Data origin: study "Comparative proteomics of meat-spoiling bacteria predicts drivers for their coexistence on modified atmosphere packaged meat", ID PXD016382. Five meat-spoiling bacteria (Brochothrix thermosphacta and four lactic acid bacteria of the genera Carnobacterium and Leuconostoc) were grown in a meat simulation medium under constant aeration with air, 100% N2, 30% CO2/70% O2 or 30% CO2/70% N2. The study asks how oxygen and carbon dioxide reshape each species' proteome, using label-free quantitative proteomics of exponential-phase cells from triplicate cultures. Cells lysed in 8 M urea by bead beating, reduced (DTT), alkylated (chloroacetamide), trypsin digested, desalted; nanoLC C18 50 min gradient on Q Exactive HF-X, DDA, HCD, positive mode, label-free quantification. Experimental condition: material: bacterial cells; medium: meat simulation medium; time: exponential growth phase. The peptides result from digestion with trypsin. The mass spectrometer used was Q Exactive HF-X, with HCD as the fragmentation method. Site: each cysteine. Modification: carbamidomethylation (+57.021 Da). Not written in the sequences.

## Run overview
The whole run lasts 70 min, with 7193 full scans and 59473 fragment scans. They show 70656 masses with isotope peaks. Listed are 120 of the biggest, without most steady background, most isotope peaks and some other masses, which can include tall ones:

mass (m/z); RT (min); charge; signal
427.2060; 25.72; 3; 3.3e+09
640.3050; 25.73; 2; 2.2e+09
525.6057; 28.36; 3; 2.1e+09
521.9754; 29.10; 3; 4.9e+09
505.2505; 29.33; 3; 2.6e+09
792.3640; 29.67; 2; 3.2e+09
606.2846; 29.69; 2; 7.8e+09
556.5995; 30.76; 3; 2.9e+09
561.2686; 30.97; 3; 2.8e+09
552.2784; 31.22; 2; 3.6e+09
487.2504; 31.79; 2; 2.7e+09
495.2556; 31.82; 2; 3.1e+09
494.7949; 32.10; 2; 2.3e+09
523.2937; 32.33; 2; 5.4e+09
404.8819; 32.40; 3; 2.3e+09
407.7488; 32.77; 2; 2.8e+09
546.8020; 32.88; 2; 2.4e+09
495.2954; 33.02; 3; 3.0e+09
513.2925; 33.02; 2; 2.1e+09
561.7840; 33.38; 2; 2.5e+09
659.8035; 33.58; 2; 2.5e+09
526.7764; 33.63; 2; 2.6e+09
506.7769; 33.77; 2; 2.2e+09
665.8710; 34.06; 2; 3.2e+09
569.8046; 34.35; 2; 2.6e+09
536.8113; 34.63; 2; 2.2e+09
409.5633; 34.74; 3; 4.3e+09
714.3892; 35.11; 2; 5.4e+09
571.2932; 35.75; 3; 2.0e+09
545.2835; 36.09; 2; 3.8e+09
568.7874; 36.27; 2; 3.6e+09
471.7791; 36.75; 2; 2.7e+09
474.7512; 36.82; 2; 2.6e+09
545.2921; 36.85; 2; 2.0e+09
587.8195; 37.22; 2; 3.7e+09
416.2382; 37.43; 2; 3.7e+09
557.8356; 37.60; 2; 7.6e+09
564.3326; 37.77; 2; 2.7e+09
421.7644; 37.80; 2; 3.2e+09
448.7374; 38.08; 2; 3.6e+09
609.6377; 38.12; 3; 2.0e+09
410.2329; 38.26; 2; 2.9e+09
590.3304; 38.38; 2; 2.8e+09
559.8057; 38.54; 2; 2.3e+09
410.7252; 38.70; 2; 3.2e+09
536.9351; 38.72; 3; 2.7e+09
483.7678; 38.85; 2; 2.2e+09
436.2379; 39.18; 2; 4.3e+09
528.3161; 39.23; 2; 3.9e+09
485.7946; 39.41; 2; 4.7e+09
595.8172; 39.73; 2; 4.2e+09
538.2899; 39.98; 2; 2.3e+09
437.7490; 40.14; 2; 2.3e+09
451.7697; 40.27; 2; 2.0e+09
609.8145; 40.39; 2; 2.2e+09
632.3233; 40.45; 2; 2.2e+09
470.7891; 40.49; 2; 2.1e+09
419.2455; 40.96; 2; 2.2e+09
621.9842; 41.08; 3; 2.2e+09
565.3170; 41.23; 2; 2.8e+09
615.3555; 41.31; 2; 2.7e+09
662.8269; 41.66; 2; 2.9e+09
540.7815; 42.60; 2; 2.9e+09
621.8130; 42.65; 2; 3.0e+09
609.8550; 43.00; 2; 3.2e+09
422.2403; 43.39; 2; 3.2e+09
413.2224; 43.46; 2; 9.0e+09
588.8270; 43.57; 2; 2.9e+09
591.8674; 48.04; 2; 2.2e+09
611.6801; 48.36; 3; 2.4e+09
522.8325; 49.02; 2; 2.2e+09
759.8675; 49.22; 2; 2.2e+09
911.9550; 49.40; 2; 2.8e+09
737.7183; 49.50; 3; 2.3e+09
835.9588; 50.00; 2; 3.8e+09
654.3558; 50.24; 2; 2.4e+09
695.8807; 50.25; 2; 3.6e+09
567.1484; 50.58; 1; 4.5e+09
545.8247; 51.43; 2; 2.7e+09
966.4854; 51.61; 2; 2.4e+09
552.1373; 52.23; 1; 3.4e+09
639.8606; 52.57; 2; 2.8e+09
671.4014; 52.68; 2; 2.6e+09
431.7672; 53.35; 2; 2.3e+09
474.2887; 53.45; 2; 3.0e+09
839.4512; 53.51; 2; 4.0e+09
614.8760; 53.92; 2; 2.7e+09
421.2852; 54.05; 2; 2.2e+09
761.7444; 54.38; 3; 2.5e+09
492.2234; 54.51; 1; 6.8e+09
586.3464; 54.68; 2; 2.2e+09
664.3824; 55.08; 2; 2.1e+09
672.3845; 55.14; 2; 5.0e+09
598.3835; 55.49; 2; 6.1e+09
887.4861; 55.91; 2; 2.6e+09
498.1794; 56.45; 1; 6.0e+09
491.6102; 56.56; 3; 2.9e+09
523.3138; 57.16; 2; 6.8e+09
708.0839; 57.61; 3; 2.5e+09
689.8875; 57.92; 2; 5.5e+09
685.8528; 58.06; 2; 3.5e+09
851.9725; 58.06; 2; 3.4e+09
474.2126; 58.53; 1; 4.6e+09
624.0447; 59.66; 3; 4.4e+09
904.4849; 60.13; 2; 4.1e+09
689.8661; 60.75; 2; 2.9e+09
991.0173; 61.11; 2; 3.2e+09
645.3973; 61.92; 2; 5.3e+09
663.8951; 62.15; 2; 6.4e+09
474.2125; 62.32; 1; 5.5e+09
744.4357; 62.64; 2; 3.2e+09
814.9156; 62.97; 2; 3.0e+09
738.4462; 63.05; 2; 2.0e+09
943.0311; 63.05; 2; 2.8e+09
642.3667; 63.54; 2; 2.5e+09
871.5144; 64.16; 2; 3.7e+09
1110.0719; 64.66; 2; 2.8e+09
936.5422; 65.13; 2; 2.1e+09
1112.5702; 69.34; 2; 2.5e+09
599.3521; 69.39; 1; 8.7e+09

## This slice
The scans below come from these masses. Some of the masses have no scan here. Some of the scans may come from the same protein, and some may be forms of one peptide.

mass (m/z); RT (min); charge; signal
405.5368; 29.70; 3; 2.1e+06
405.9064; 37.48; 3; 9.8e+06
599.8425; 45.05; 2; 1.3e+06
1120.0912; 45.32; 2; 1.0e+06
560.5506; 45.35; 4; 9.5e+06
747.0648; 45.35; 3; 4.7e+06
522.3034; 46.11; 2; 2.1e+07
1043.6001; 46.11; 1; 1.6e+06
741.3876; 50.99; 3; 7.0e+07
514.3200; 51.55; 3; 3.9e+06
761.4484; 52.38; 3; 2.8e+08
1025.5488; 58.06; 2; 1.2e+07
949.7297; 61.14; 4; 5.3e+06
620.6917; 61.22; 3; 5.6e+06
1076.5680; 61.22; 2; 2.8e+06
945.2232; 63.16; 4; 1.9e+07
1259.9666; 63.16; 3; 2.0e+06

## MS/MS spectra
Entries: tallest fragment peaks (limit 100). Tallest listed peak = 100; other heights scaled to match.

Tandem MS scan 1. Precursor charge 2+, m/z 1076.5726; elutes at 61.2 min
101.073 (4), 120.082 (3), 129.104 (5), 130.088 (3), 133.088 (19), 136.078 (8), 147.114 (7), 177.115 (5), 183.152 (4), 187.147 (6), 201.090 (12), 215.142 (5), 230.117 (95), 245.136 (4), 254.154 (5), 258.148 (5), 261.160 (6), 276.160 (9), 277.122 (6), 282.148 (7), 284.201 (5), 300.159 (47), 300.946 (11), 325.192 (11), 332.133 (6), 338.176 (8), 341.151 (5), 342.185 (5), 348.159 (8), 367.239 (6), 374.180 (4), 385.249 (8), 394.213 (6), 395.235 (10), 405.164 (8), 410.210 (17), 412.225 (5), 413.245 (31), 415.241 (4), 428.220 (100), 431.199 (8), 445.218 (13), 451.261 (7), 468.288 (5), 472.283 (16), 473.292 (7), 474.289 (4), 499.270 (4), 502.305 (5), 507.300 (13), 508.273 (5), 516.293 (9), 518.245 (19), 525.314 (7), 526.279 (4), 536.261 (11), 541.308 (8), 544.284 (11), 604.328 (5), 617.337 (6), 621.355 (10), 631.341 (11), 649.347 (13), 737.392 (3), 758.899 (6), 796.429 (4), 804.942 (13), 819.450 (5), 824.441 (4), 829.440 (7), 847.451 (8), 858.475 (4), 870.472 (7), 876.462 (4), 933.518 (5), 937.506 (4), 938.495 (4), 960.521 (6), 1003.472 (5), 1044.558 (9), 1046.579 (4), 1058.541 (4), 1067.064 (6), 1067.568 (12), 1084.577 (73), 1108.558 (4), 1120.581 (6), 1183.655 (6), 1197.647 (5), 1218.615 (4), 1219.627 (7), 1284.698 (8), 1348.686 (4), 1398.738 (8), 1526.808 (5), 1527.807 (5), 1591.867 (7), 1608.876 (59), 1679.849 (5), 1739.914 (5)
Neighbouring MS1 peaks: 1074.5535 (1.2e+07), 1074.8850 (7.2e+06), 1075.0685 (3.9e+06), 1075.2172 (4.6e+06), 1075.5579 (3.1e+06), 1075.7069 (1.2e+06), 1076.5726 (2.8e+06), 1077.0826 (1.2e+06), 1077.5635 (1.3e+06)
Proposed sequence: EAVLMPLNSIPEQLDQLNK, probability 90%
Source protein: Rhodanese-like domain-containing protein (CKN69_03540, A0A5F0MGP4)
Annotation: Imm-Q = 101.073, y1-H2O = 129.104, y1-NH3 = 130.088, y1 = 147.114, b2 = 201.090, y2 = 261.160, b3-H2O = 282.148, int(AVL) = 284.201, b3 = 300.159, int(PLN) = 325.192, a4 = 385.249, b4-H2O = 395.235, int(PLNS) = 412.225, b4 = 413.245, int(AVLM) = 415.241, y4 = 502.305, a5 = 516.293, b5-H2O = 526.279, b5 = 544.284, y5 = 617.337, y14-NH3^2 = 796.429, y14^2 = 804.942, y7 = 858.475, y15^2 = 870.472, b9-H2O = 937.506, precursor-H2O^2 = 1067.568, y9 = 1084.577, y10 = 1197.647, y11 = 1284.698, y12 = 1398.738, y14-NH3 = 1591.867, y14 = 1608.876, y15 = 1739.914

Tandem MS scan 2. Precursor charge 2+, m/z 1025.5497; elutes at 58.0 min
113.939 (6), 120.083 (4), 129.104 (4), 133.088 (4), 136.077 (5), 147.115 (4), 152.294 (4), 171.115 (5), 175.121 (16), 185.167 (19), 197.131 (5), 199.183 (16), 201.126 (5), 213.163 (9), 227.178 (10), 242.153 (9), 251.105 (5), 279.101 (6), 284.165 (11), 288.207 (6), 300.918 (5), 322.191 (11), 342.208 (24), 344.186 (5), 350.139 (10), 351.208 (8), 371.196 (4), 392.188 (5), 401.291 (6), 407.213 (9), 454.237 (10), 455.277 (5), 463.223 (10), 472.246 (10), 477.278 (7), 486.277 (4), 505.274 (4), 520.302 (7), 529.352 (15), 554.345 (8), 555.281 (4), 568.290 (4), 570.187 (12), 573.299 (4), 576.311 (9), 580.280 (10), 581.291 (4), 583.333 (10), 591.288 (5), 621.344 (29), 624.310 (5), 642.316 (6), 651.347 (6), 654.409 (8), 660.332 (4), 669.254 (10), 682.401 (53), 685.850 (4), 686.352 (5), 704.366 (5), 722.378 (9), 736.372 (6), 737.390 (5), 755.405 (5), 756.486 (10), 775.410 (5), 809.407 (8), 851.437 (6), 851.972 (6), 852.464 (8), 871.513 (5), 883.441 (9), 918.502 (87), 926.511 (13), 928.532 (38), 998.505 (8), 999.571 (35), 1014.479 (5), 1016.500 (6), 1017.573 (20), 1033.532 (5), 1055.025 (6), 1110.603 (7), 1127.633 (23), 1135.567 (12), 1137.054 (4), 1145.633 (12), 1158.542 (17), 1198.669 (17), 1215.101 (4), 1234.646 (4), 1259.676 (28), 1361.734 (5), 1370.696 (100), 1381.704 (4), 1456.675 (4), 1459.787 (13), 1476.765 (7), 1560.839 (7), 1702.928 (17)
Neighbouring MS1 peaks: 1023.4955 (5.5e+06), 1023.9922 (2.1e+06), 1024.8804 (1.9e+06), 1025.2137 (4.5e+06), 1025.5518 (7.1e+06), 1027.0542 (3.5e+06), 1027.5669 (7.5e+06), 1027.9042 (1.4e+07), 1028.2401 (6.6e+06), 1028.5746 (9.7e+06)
Proposed sequence: STISTTSLNQVPVAMIMTR, probability 98%
Source protein: Transcriptional repressor CcpN (CKN69_09700, A0A2R8A0N5)
Annotation: y1 = 175.121, b3-H2O = 284.165, b4-H2O = 371.196, y3 = 407.213, b5-H2O = 472.246, y4 = 520.302, b6-H2O = 573.299, y11-H2O^2 = 621.344, y5 = 651.347, b7-H2O = 660.332, y6-H2O = 704.366, y6 = 722.378, y8 = 918.502, y9-H2O = 999.571, b10-NH3 = 1016.500, y9 = 1017.573, b10 = 1033.532, y10-H2O = 1127.633, y10 = 1145.633, y11 = 1259.676, y13 = 1459.787, y14 = 1560.839

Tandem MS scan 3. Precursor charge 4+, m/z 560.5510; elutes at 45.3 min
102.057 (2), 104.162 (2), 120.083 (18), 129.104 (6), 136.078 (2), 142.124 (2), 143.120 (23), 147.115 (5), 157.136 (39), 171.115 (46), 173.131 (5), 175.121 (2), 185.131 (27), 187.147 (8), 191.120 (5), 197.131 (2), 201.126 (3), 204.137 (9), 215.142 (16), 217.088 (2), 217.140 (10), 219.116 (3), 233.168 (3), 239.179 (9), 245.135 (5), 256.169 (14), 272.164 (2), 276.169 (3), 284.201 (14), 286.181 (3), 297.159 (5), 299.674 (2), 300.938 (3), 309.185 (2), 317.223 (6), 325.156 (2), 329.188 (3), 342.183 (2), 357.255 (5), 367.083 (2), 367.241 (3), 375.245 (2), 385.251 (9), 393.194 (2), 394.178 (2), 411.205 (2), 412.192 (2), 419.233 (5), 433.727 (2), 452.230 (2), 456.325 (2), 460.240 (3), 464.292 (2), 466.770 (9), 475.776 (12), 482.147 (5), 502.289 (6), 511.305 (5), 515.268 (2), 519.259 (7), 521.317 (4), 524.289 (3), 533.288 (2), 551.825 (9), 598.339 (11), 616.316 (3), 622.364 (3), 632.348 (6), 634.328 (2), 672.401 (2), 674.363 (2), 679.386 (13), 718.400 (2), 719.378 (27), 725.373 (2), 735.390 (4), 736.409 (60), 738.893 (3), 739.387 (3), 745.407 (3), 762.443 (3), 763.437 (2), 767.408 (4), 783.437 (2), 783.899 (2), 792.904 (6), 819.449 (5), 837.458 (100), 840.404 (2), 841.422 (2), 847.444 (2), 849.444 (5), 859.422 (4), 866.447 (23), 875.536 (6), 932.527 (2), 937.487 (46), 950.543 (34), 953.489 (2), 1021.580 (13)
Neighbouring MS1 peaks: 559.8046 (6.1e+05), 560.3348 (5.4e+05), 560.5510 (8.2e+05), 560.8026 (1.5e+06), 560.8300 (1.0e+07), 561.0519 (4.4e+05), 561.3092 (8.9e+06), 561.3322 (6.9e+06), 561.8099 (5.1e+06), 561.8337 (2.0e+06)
Proposed sequence: QGGVSILDVREPNEFSGGHIK, probability 90%
Source protein: Rhodanese-like domain-containing protein (CKN69_03540, A0A5F0MGP4)
Annotation: Imm-E = 102.057, Imm-F = 120.083, y1-H2O = 129.104, y1 = 147.115, y6^2 = 299.674, b4-NH3 = 325.156, b4 = 342.183, b5-H2O = 411.205, b5-NH3 = 412.192, y5 = 511.305, b6-H2O = 524.289, y6 = 598.339, b13-H2O^2 = 674.363, y13^2 = 735.390, b14-H2O^2 = 738.893, b14-NH3^2 = 739.387, y7 = 745.407, y14-H2O^2 = 783.899, y14^2 = 792.904, y15^2 = 849.444
Looks chimeric with: VAITGGTGFLGK, 2+, precursor 560.83. Ions: b2 = 171.115, y2 = 204.137, b3 = 284.201, y3 = 317.223, b4 = 385.251, y4 = 464.292, y5 = 521.317, y6 = 622.364, y7 = 679.386, y8 = 736.409, y9 = 837.458, y10 = 950.543, y11 = 1021.580

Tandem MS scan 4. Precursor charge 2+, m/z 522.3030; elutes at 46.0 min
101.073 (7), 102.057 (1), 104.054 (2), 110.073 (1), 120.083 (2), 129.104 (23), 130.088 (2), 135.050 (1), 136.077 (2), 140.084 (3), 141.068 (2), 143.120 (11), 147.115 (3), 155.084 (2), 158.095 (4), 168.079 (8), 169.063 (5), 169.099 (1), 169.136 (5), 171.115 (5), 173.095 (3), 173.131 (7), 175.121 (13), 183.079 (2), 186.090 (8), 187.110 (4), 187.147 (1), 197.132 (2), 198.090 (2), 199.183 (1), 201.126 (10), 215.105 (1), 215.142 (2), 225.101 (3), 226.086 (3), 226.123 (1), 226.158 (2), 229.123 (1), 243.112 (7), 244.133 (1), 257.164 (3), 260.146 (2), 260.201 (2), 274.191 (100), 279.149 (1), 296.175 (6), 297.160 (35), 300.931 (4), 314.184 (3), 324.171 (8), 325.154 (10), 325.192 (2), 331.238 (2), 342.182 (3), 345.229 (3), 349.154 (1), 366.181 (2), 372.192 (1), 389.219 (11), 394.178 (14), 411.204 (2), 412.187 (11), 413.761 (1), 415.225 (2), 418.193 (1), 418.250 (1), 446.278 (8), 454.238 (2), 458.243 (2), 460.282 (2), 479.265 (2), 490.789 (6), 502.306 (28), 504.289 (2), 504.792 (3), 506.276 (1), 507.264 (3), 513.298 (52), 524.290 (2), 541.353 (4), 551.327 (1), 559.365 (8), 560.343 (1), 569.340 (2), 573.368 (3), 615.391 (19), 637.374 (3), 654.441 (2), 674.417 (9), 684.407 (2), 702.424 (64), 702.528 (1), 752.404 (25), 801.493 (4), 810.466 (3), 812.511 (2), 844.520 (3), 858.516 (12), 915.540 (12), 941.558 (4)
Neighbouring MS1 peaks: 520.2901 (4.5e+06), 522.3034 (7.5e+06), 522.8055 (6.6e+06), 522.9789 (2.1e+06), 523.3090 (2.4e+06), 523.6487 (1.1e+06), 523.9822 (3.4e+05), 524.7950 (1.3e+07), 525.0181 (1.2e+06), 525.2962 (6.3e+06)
Proposed sequence: QGGVSILDVR, probability 99%
Source protein: Rhodanese-like domain-containing protein (CKN69_03540, A0A5F0MGP4)
Annotation: a1 = 101.073, a2 = 158.095, b2-H2O = 168.079, b2-NH3 = 169.063, int(VS-H2O) = 169.099, int(SI-CO) = 173.131, y1 = 175.121, b2 = 186.090, int(VS) = 187.110, int(SI) = 201.126, int(DV) = 215.105, b3-H2O = 225.101, b3-NH3 = 226.086, int(GVS-H2O) = 226.123, int(LD) = 229.123, b3 = 243.112, int(GVS) = 244.133, y2-NH3 = 257.164, y2 = 274.191, b4-H2O = 324.171, b4-NH3 = 325.154, b4 = 342.182, y3-NH3 = 372.192, y3 = 389.219, b5-H2O = 411.204, b5-NH3 = 412.187, y4 = 502.306, precursor-H2O^2 = 513.298, b6-H2O = 524.290, y5 = 615.391, b7-H2O = 637.374, y6-H2O = 684.407, y6 = 702.424, b8-H2O = 752.404, y7 = 801.493, y8 = 858.516, y9 = 915.540

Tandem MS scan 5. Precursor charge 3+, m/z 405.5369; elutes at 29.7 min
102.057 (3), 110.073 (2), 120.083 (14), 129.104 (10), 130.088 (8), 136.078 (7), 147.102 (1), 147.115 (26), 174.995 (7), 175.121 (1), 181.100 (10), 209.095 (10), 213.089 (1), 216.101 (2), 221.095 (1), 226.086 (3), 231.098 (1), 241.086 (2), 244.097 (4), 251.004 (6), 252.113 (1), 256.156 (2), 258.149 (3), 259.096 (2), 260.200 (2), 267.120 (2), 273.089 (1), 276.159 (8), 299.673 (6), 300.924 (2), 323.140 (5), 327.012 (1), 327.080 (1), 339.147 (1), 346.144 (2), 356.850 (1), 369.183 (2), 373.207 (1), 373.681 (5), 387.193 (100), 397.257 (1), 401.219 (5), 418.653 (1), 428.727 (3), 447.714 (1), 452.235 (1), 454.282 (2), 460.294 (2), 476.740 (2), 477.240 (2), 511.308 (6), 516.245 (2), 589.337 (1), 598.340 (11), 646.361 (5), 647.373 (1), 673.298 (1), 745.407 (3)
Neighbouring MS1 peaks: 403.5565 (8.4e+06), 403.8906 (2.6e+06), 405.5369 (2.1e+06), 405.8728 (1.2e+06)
Against scan 3, this peptide measures about 1024.59 Da lighter. The peaks in common include scan 3's y1, y5, y6, y6^2 and y7.
Proposed sequence: EPNEFSGGHIK, probability 99%
Source protein: Rhodanese-like domain-containing protein (CKN69_03540, A0A5F0MGP4)
Annotation: a1 = 102.057, Imm-H = 110.073, Imm-F = 120.083, y1-H2O = 129.104, y1-NH3 = 130.088, y1 = 147.115, b2-H2O = 209.095, int(GGH) = 252.113, y5^2 = 256.156, y2 = 260.200, y6^2 = 299.673, b3-H2O = 323.140, int(SGGH) = 339.147, y7^2 = 373.207, y3 = 397.257, y8-H2O^2 = 428.727, y4 = 454.282, y5 = 511.308, y6 = 598.340, y7 = 745.407

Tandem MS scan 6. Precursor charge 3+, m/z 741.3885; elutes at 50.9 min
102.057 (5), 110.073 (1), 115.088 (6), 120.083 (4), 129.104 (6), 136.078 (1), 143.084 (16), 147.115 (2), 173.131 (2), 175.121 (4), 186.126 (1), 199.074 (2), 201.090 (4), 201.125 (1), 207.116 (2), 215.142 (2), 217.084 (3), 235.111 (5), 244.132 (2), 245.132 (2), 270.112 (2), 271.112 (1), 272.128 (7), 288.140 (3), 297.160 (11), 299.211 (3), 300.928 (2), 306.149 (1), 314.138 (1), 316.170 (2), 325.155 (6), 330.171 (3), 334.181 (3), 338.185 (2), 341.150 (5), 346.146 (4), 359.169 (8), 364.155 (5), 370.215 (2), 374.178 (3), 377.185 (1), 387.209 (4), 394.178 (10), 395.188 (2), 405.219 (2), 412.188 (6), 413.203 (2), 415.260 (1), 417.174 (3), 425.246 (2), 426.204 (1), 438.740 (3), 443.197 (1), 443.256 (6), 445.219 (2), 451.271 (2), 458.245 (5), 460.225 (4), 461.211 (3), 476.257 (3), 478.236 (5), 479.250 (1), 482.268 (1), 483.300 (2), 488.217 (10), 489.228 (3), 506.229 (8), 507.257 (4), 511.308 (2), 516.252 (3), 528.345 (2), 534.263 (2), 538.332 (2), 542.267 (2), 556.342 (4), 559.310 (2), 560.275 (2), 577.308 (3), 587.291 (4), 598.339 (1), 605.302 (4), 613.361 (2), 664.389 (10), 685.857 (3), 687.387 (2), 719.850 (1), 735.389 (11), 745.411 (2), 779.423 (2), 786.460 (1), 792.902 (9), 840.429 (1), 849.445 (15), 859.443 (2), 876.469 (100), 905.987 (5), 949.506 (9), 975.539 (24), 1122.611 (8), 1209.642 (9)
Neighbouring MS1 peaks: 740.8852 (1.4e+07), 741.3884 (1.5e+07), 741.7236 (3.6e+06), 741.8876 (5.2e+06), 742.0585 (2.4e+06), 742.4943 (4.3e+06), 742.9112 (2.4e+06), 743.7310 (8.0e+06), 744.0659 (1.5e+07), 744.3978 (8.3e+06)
Compared with scan 3, the neutral mass is about 17.03 Da lighter. The peaks in common include scan 3's y1, y5, y6, y7, y13^2, y14^2 and y15^2. Shifted by that mass: that scan's b4 to 325.155.
Proposed sequence: (-17.03)-QGGVSILDVREPNEFSGGHIK, probability 99%
Source protein: Rhodanese-like domain-containing protein (CKN69_03540, A0A5F0MGP4)
Annotation: Imm-E = 102.057, Imm-H = 110.073, Imm-F = 120.083, y1-H2O = 129.104, y1 = 147.115, a4 = 297.160, b4 = 325.155, b5-H2O = 394.178, b5 = 412.188, y5 = 511.308, y6 = 598.339, y12^2 = 685.857, y13^2 = 735.389, y7 = 745.411, y14^2 = 792.902, y15^2 = 849.445, y16^2 = 905.987, y17^2 = 949.506
Looks chimeric with: AAESFVPDNVLYR, 2+, precursor 740.88. Ions: b2 = 143.084, y1 = 175.121, b3 = 272.128, y2 = 338.185, y3 = 451.271, b5 = 506.229, b6 = 605.302, y5 = 664.389, y7 = 876.469, y8 = 975.539, y9 = 1122.611, y10 = 1209.642

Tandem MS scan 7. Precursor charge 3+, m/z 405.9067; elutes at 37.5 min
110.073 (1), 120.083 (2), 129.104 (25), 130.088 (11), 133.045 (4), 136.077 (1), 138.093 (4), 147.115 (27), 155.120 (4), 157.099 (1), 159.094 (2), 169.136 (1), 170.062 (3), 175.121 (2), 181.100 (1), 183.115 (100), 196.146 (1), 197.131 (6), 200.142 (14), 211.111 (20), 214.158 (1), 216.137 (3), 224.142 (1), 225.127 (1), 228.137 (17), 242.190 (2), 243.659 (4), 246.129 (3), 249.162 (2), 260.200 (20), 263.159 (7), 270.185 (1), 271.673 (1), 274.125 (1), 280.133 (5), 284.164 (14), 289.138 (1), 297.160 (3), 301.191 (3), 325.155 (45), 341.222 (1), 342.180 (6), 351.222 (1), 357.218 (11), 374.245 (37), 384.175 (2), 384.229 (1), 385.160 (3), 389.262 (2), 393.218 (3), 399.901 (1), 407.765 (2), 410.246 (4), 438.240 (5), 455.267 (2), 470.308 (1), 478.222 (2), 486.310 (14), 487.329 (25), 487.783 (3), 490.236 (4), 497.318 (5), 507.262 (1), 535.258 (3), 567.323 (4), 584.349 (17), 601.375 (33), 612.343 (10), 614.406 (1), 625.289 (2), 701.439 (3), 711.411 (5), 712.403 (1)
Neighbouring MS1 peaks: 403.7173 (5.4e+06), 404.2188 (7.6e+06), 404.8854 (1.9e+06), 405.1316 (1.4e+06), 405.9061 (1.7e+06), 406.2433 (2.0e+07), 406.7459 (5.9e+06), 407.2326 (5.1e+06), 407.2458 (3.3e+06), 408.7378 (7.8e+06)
Proposed sequence: QLCLSKPTLR, probability 90%
Source protein: Transcriptional repressor CcpN (CKN69_09700, A0A2R8A0N5)
Annotation: Imm-C(cam) = 133.045, y1 = 175.121, a2 = 214.158, b2-H2O = 224.142, b2-NH3 = 225.127, y4^2 = 243.659, y6^2 = 351.222, b3-H2O = 384.175, b3-NH3 = 385.160, precursor-H2O^3 = 399.901, y7^2 = 407.765, y4 = 486.310, y8^2 = 487.783, y5 = 614.406, y6 = 701.439

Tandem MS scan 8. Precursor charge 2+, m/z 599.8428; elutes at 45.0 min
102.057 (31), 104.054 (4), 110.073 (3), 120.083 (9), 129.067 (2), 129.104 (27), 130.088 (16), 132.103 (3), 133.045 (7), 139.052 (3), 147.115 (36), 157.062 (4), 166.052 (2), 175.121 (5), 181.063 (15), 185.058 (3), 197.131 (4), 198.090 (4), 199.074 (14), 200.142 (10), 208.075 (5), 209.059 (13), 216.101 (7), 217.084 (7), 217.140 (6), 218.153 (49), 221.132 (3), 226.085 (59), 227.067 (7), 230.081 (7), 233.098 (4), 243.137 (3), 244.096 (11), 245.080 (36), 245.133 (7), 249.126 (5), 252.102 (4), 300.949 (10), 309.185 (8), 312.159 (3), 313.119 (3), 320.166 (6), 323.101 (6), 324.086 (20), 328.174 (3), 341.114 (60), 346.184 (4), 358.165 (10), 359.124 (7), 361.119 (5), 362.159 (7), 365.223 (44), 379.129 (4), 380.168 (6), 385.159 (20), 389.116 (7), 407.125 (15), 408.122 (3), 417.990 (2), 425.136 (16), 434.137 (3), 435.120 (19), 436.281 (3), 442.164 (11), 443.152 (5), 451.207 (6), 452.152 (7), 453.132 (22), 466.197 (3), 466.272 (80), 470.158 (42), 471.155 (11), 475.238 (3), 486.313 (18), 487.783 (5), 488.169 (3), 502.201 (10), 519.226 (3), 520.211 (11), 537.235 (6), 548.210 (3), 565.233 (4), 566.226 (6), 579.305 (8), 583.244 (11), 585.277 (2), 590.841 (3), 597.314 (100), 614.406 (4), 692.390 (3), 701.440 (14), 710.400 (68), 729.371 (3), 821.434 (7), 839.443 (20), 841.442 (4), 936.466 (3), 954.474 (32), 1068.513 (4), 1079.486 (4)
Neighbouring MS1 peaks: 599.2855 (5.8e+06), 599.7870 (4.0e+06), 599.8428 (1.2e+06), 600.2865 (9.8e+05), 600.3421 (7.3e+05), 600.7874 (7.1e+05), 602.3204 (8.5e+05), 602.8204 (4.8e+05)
Compared with scan 7, this peptide measures about 17.03 Da lighter. Recurring here: scan 7's y1, y4, y5, y6 and y8^2.
Proposed sequence: (-17.03)-QLCLSKPTLR, probability 90%
Source protein: Transcriptional repressor CcpN (CKN69_09700, A0A2R8A0N5)
Annotation: Imm-C(cam) = 133.045, y1 = 175.121, a2 = 197.131, b3 = 385.159, y4 = 486.313, y8^2 = 487.783, b5 = 585.277, precursor-H2O^2 = 590.841, y5 = 614.406, y6 = 701.440

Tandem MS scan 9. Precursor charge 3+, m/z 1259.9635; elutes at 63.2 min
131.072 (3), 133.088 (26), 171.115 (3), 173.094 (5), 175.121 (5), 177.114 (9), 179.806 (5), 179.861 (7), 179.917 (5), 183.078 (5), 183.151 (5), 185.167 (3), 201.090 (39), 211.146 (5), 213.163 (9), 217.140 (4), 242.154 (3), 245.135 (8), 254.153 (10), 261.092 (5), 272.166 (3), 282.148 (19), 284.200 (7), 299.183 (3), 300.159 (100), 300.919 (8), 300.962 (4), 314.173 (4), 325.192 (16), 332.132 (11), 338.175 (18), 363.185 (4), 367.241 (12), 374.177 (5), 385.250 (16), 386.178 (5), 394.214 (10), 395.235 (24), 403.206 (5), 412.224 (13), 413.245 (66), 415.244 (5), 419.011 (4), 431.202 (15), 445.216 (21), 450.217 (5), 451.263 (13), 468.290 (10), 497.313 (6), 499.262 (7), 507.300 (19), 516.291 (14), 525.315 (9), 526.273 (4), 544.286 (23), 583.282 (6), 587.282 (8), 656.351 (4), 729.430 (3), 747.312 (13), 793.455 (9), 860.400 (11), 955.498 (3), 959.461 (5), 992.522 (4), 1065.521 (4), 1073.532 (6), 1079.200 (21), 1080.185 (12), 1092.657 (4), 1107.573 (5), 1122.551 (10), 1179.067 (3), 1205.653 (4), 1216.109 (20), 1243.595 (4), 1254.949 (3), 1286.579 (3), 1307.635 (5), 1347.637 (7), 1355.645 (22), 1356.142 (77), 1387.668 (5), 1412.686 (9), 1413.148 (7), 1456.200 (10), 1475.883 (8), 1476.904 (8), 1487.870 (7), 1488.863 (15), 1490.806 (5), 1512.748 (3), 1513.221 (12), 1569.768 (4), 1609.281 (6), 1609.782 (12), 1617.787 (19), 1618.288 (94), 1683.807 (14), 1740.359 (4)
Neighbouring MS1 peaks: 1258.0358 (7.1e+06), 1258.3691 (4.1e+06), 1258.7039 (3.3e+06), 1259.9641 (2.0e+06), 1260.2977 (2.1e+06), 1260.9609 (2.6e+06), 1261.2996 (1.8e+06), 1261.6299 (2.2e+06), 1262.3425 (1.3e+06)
Relative to scan 1, this peptide measures about 1625.74 Da heavier. Shared peaks include that scan's b2, b3, b4 and b5. Moved by the same mass, divided by the ion's charge: scan 1's y14^2 to 1617.787 (y27^2 here).
Proposed sequence: EAVLMPLNSIPEQLDQLNKEETYYVICHSGMR, probability 90%
Source protein: Rhodanese-like domain-containing protein (CKN69_03540, A0A5F0MGP4)
Annotation: a2 = 173.094, y1 = 175.121, b2-H2O = 183.078, b2 = 201.090, a3 = 272.166, b3-H2O = 282.148, int(AVL) = 284.200, b3 = 300.159, int(PLN) = 325.192, y3 = 363.185, a4 = 385.250, b4-H2O = 395.235, int(PLNS) = 412.224, b4 = 413.245, int(AVLM) = 415.244, y4 = 450.217, a5 = 516.291, b5-H2O = 526.273, b5 = 544.286, int(PEQLD) = 583.282, y5 = 587.282, y6 = 747.312, y7 = 860.400, b9 = 955.498, y8 = 959.461, y22^2 = 1355.645, y27-NH3^2 = 1609.281, y27-NH3^2 M+1 = 1609.782, y27^2 = 1617.787

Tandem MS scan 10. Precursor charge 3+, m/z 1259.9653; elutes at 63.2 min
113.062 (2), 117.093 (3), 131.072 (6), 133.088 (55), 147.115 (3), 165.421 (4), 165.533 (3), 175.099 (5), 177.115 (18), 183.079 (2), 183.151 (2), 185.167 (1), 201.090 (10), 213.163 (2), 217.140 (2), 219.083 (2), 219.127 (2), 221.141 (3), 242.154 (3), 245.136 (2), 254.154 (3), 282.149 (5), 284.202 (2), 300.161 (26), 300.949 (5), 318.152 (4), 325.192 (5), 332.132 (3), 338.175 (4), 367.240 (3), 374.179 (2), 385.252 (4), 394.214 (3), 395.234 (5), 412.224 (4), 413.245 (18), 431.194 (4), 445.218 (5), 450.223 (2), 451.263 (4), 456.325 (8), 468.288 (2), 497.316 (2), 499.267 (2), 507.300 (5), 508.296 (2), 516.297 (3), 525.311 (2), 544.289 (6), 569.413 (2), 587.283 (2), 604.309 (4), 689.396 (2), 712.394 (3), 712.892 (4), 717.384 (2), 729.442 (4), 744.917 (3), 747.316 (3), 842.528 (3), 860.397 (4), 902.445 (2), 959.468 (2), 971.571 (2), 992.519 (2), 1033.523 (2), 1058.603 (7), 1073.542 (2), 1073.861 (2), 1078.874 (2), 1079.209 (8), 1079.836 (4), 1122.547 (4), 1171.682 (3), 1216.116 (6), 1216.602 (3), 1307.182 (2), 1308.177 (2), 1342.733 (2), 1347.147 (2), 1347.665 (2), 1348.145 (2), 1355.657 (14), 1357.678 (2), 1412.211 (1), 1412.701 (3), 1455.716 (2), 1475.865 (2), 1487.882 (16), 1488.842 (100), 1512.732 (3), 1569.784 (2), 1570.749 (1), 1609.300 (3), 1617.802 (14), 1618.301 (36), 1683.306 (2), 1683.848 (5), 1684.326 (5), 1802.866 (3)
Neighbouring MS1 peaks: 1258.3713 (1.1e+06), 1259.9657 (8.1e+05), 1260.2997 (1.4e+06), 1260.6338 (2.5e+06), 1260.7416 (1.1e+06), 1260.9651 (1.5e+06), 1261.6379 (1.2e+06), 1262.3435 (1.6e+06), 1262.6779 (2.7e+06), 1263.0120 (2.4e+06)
The same precursor as scan 9 and at about the same time. Recurring here: scan 9's b5, y4, y5, y6, y7, y8, y22^2 and y27^2.
Proposed sequence: EAVLMPLNSIPEQLDQLNKEETYYVICHSGMR, probability 90%
Source protein: Rhodanese-like domain-containing protein (CKN69_03540, A0A5F0MGP4)
Annotation: b2-H2O = 183.079, b2 = 201.090, b3-H2O = 282.149, int(AVL) = 284.202, b3 = 300.161, int(PLN) = 325.192, a4 = 385.252, b4-H2O = 395.234, int(PLNS) = 412.224, b4 = 413.245, y4 = 450.223, int(PLNSI) = 525.311, b5 = 544.289, y5 = 587.283, y6 = 747.316, y7 = 860.397, y8 = 959.468, y9 = 1122.547, y22-NH3^2 = 1347.147, y22^2 = 1355.657, y23^2 = 1412.211, y23^2 M+1 = 1412.701, y24^2 = 1455.716, y25^2 = 1512.732, y27-NH3^2 = 1609.300, y27^2 = 1617.802, y27^2 M+1 = 1618.301, y28^2 = 1683.306

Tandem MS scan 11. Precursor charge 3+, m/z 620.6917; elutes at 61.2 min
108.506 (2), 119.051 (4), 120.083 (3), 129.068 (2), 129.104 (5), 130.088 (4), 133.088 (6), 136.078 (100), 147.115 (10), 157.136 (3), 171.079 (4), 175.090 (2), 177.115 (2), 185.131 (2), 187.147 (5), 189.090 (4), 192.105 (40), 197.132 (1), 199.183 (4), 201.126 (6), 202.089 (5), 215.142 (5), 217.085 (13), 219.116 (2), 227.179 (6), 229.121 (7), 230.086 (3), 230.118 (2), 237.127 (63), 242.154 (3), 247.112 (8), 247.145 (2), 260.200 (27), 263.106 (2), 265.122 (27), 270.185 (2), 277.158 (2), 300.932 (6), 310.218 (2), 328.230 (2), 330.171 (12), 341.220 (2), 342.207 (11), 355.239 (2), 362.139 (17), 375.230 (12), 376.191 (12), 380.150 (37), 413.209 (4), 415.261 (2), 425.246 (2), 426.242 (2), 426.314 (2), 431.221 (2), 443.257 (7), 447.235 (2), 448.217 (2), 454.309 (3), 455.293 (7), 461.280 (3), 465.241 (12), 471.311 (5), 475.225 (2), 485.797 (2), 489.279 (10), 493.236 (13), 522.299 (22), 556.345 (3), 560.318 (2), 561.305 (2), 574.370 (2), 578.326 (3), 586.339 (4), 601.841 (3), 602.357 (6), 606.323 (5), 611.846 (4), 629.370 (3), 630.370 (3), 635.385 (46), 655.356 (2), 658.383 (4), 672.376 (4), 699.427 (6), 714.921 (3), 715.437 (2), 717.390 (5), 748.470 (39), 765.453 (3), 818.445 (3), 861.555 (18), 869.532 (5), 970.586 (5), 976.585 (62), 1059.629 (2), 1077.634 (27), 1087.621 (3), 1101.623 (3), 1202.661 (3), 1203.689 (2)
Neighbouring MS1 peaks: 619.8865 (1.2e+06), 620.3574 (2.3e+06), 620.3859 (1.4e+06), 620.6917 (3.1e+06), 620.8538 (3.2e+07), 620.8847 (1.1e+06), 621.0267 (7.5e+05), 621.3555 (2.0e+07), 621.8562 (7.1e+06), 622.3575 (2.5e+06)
Proposed sequence: TDLTILTMTGILDARPK with an M+1 precursor, probability 90%
Source protein: Transcriptional repressor CcpN (CKN69_09700, A0A2R8A0N5)
Annotation: y1-H2O = 129.104, y1-NH3 = 130.088, y1 = 147.115, a2 = 189.090, b2 = 217.085, b3 = 330.171, b4-H2O = 413.209, b4 = 431.221, y4 = 471.311, y9^2 = 485.797, y5 = 586.339, y11^2 = 601.841, y12^2 = 658.383, y6 = 699.427, y13^2 = 714.921, y14^2 = 765.453, y8 = 869.532, y9 = 970.586, y10 = 1101.623

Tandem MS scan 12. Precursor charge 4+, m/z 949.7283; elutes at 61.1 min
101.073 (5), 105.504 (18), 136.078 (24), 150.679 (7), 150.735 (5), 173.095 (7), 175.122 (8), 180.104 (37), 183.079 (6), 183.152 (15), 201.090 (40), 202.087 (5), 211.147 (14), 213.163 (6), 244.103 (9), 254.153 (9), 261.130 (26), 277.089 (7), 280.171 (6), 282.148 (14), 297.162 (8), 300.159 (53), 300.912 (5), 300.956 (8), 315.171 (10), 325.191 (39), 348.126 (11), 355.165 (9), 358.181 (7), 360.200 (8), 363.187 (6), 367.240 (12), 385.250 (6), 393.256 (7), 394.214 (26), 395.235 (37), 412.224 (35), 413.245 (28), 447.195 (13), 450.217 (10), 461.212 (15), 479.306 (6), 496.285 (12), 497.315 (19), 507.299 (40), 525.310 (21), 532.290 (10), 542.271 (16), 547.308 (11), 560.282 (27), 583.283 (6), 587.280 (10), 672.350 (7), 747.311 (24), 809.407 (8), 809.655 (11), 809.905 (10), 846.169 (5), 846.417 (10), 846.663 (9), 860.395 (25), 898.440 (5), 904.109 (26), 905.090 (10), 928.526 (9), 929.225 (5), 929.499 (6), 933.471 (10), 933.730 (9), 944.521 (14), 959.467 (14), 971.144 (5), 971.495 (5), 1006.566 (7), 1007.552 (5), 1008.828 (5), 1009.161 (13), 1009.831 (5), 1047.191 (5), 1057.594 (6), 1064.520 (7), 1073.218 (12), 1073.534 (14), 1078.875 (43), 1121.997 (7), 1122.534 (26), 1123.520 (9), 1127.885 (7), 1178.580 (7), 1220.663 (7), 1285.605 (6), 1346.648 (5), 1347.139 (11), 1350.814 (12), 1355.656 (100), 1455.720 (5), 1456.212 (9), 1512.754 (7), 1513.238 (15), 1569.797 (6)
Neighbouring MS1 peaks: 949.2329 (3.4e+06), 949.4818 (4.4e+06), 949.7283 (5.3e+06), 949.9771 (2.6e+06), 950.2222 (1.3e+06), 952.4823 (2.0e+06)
Proposed sequence: EAVLM(+15.99)PLNSIPEQLDQLNKEETYYVICHSGMR with an M+2 precursor, probability 95%
Source protein: Rhodanese-like domain-containing protein (CKN69_03540, A0A5F0MGP4)
Annotation: Imm-Q = 101.073, Imm-Y = 136.078, a2 = 173.095, y1 = 175.122, b2-H2O = 183.079, int(PL-CO) = 183.152, b2 = 201.090, int(NS) = 202.087, int(PL) = 211.147, int(VL) = 213.163, int(LM(+15.99)) = 261.130, b3-H2O = 282.148, int(LNS-H2O) = 297.162, b3 = 300.159, int(LNS) = 315.171, int(PLN) = 325.191, int(PEQ) = 355.165, int(VLM(+15.99)) = 360.200, y3 = 363.187, a4 = 385.250, b4-H2O = 395.235, int(PLNS) = 412.224, b4 = 413.245, y4 = 450.217, b5-CH4SO = 496.285, int(PLNSI) = 525.310, a5 = 532.290, b5-H2O = 542.271, b5 = 560.282, int(PEQLD) = 583.283, y5 = 587.280, y6 = 747.311, y7 = 860.395, y22^3 = 904.109, y8 = 959.467, b9 = 971.495, y25^3 = 1008.828, y25^3 M+1 = 1009.161, y17^2 = 1064.520, y27^3 = 1078.875, y9 = 1122.534, y28^3 = 1127.885, y19^2 = 1178.580, y10 = 1285.605, y22-H2O^2 = 1346.648, y22-NH3^2 = 1347.139, y22^2 = 1355.656, y24^2 = 1455.720, y24^2 M+1 = 1456.212, y25^2 = 1512.754

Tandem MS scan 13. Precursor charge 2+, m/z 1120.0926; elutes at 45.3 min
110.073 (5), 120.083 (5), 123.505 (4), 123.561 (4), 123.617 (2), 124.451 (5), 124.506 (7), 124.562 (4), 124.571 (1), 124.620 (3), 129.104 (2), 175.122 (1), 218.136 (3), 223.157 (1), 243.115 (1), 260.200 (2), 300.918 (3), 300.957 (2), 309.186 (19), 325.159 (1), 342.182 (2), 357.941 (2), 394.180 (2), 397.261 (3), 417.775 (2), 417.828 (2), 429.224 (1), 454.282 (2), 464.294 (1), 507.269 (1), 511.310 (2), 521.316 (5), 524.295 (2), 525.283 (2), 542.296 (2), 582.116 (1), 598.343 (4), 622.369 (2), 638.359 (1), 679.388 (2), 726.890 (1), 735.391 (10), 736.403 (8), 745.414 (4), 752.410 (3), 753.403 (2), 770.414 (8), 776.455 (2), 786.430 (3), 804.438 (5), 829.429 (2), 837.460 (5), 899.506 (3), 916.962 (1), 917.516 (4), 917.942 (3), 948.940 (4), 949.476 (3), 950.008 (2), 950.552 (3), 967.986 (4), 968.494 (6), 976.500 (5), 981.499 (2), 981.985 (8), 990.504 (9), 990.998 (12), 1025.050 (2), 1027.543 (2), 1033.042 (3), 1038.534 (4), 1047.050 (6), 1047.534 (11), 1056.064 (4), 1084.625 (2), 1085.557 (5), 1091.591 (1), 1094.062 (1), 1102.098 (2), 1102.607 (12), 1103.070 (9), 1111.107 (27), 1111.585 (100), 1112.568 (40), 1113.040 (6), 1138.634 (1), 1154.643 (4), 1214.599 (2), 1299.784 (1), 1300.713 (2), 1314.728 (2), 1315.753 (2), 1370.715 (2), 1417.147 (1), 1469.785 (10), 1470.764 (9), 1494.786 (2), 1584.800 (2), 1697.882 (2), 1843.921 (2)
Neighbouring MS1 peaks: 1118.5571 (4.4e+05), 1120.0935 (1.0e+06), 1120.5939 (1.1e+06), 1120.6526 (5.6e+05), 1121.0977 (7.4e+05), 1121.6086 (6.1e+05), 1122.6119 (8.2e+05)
Same neutral mass as scan 3, in a different charge state and at about the same time. Shared peaks include that scan's b4, y5, y6, y7 and y13^2.
Proposed sequence: QGGVSILDVREPNEFSGGHIK, probability 99%
Source protein: Rhodanese-like domain-containing protein (CKN69_03540, A0A5F0MGP4)
Annotation: Imm-H = 110.073, Imm-F = 120.083, y1-H2O = 129.104, b3 = 243.115, y2 = 260.200, b4-NH3 = 325.159, b4 = 342.182, y3 = 397.261, y4 = 454.282, y5 = 511.310, b6-H2O = 524.295, b6-NH3 = 525.283, b6 = 542.296, y6 = 598.343, b7-NH3 = 638.359, y13^2 = 735.391, y7 = 745.414, b8-H2O = 752.410, b8 = 770.414, b19-H2O^2 = 981.499, b19-NH3^2 = 981.985, b19^2 = 990.504, b19^2 M+1 = 990.998, y19^2 = 1027.543, b20-NH3^2 = 1038.534, y20-H2O^2 = 1047.050, y20-NH3^2 = 1047.534, y20^2 = 1056.064, y10 = 1085.557, precursor-NH3^2 = 1111.585, b11 = 1154.643, y11 = 1214.599, y12 = 1370.715, y13 = 1469.785, b14 = 1494.786, y14 = 1584.800, y15 = 1697.882

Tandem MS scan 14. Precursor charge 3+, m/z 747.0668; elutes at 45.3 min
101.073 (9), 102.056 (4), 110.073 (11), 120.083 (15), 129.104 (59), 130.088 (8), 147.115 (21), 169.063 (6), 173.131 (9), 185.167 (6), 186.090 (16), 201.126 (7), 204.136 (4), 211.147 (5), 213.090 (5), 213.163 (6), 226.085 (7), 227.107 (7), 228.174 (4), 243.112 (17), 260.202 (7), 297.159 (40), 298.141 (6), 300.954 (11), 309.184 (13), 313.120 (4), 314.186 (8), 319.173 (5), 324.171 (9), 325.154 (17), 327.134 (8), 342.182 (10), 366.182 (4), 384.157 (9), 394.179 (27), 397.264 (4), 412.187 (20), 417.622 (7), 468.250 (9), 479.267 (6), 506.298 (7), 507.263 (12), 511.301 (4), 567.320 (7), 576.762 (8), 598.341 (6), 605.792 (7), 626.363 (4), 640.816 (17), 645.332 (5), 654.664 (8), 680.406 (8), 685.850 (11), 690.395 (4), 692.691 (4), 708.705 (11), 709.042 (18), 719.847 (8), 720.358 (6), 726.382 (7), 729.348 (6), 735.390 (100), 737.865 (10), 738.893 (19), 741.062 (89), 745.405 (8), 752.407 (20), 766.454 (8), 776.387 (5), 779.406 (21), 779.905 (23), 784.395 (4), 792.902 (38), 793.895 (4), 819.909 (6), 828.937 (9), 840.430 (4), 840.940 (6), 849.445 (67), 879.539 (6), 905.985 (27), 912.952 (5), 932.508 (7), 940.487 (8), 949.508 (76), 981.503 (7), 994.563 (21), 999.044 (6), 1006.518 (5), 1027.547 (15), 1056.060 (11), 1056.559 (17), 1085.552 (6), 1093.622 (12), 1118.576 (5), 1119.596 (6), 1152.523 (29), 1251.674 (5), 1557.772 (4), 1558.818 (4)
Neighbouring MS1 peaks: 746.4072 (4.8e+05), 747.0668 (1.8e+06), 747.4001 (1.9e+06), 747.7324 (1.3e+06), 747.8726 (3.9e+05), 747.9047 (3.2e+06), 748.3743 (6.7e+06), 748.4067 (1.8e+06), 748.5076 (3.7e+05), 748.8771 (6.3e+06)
The same neutral mass as scan 3, at another charge and at about the same time. Shared peaks include that scan's b4, y1, y5, y6, y7, y13^2, y14^2 and y15^2.
Proposed sequence: QGGVSILDVREPNEFSGGHIK, probability 99%
Source protein: Rhodanese-like domain-containing protein (CKN69_03540, A0A5F0MGP4)
Annotation: a1 = 101.073, Imm-E = 102.056, Imm-H = 110.073, Imm-F = 120.083, y1-H2O = 129.104, y1-NH3 = 130.088, y1 = 147.115, b2-NH3 = 169.063, int(SI-CO) = 173.131, b2 = 186.090, int(SI) = 201.126, b3-NH3 = 226.085, int(EP) = 227.107, b3 = 243.112, y2 = 260.202, a4 = 314.186, b4-H2O = 324.171, b4-NH3 = 325.154, b4 = 342.182, y3 = 397.264, b5-NH3 = 412.187, y5 = 511.301, y6 = 598.341, y12^2 = 685.850, y13-H2O^2 = 726.382, y13^2 = 735.390, b14-H2O^2 = 738.893, precursor-H2O^3 = 741.062, y7 = 745.405, b8-H2O = 752.407, y14-NH3^2 = 784.395, y14^2 = 792.902, y15-H2O^2 = 840.430, y15-NH3^2 = 840.940, y15^2 = 849.445, y16^2 = 905.985, b18-H2O^2 = 912.952, y17-H2O^2 = 940.487, y17^2 = 949.508, b19-H2O^2 = 981.503, y18^2 = 999.044, y19^2 = 1027.547, y20^2 = 1056.060, y20^2 M+1 = 1056.559, y10 = 1085.552, b12 = 1251.674
Looks chimeric with: ENSAVDLFISSGKK, 2+, precursor 747.90. Ions: y5 = 506.298, b7 = 729.348, y7 = 766.454, y8 = 879.539

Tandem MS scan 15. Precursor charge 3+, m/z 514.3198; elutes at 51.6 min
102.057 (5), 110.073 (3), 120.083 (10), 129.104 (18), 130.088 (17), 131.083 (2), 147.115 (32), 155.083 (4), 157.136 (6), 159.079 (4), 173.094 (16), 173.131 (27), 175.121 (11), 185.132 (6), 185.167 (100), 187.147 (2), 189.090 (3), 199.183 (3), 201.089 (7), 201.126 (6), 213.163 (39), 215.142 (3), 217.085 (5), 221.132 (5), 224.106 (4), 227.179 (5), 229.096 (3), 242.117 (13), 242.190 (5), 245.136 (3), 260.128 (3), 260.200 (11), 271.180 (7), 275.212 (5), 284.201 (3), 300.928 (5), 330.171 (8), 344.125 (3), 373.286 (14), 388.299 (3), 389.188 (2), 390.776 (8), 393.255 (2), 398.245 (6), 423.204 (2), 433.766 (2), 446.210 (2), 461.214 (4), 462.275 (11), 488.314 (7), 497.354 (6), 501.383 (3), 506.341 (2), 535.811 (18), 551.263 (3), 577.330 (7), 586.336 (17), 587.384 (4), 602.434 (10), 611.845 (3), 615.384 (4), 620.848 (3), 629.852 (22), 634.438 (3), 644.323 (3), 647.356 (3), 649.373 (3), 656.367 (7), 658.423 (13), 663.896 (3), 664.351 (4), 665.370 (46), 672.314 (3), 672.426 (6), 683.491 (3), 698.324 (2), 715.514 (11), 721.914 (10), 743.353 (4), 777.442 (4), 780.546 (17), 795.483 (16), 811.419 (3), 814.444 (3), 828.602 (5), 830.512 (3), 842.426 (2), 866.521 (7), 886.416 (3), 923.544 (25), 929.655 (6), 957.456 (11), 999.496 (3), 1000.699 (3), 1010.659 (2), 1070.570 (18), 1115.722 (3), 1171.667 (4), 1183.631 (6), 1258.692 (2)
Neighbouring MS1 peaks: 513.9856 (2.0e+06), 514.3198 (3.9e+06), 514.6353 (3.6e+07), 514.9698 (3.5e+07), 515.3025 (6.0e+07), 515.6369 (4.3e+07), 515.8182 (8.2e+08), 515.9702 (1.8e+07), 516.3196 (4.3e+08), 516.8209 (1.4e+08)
Proposed sequence: SISEIMVPPVVIKK with an M+1 precursor, probability 85%
Source protein: Transcriptional repressor CcpN (CKN69_09700, A0A2R8A0N5)
Annotation: Imm-E = 102.057, y1-H2O = 129.104, y1-NH3 = 130.088, y1 = 147.115, a2 = 173.131, b2 = 201.126, y2 = 275.212, y3 = 388.299, y7^2 = 390.776, y6 = 683.491, y7 = 780.546, y9 = 1010.659

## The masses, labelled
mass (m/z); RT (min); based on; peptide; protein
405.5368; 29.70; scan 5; EPNEFSGGHIK; Rhodanese-like domain-containing protein (A0A5F0MGP4)
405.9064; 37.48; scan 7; QLCLSKPTLR; Transcriptional repressor CcpN (A0A2R8A0N5)
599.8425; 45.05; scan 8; (-17.03)-QLCLSKPTLR; Transcriptional repressor CcpN (A0A2R8A0N5)
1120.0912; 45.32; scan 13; QGGVSILDVREPNEFSGGHIK; Rhodanese-like domain-containing protein (A0A5F0MGP4)
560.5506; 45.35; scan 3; QGGVSILDVREPNEFSGGHIK; Rhodanese-like domain-containing protein (A0A5F0MGP4)
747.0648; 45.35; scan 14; QGGVSILDVREPNEFSGGHIK; Rhodanese-like domain-containing protein (A0A5F0MGP4)
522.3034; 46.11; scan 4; QGGVSILDVR; Rhodanese-like domain-containing protein (A0A5F0MGP4)
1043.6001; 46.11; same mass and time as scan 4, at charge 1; QGGVSILDVR; Rhodanese-like domain-containing protein (A0A5F0MGP4)
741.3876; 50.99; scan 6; (-17.03)-QGGVSILDVREPNEFSGGHIK; Rhodanese-like domain-containing protein (A0A5F0MGP4)
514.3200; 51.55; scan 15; SISEIMVPPVVIKK with an M+1 precursor; Transcriptional repressor CcpN (A0A2R8A0N5)
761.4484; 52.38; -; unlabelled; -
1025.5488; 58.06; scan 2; STISTTSLNQVPVAMIMTR; Transcriptional repressor CcpN (A0A2R8A0N5)
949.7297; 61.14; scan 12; EAVLM(+15.99)PLNSIPEQLDQLNKEETYYVICHSGMR with an M+2 precursor; Rhodanese-like domain-containing protein (A0A5F0MGP4)
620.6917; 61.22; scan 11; TDLTILTMTGILDARPK with an M+1 precursor; Transcriptional repressor CcpN (A0A2R8A0N5)
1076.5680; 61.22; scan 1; EAVLMPLNSIPEQLDQLNK; Rhodanese-like domain-containing protein (A0A5F0MGP4)
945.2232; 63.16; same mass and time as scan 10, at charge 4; EAVLMPLNSIPEQLDQLNKEETYYVICHSGMR; Rhodanese-like domain-containing protein (A0A5F0MGP4)
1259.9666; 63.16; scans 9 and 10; EAVLMPLNSIPEQLDQLNKEETYYVICHSGMR; Rhodanese-like domain-containing protein (A0A5F0MGP4)

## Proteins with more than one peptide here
- Scans 1, 3, 4, 5, 6, 9, 10, 12, 13 and 14: 5 peptides of Rhodanese-like domain-containing protein (CKN69_03540, A0A5F0MGP4). These scans cover residues 16-68 of its 101 residues.
- Scans 2, 7, 8, 11 and 15: 4 peptides of Transcriptional repressor CcpN (CKN69_09700, A0A2R8A0N5). These scans cover residues 28-54, 76-89 and 128-146 of its 207 residues.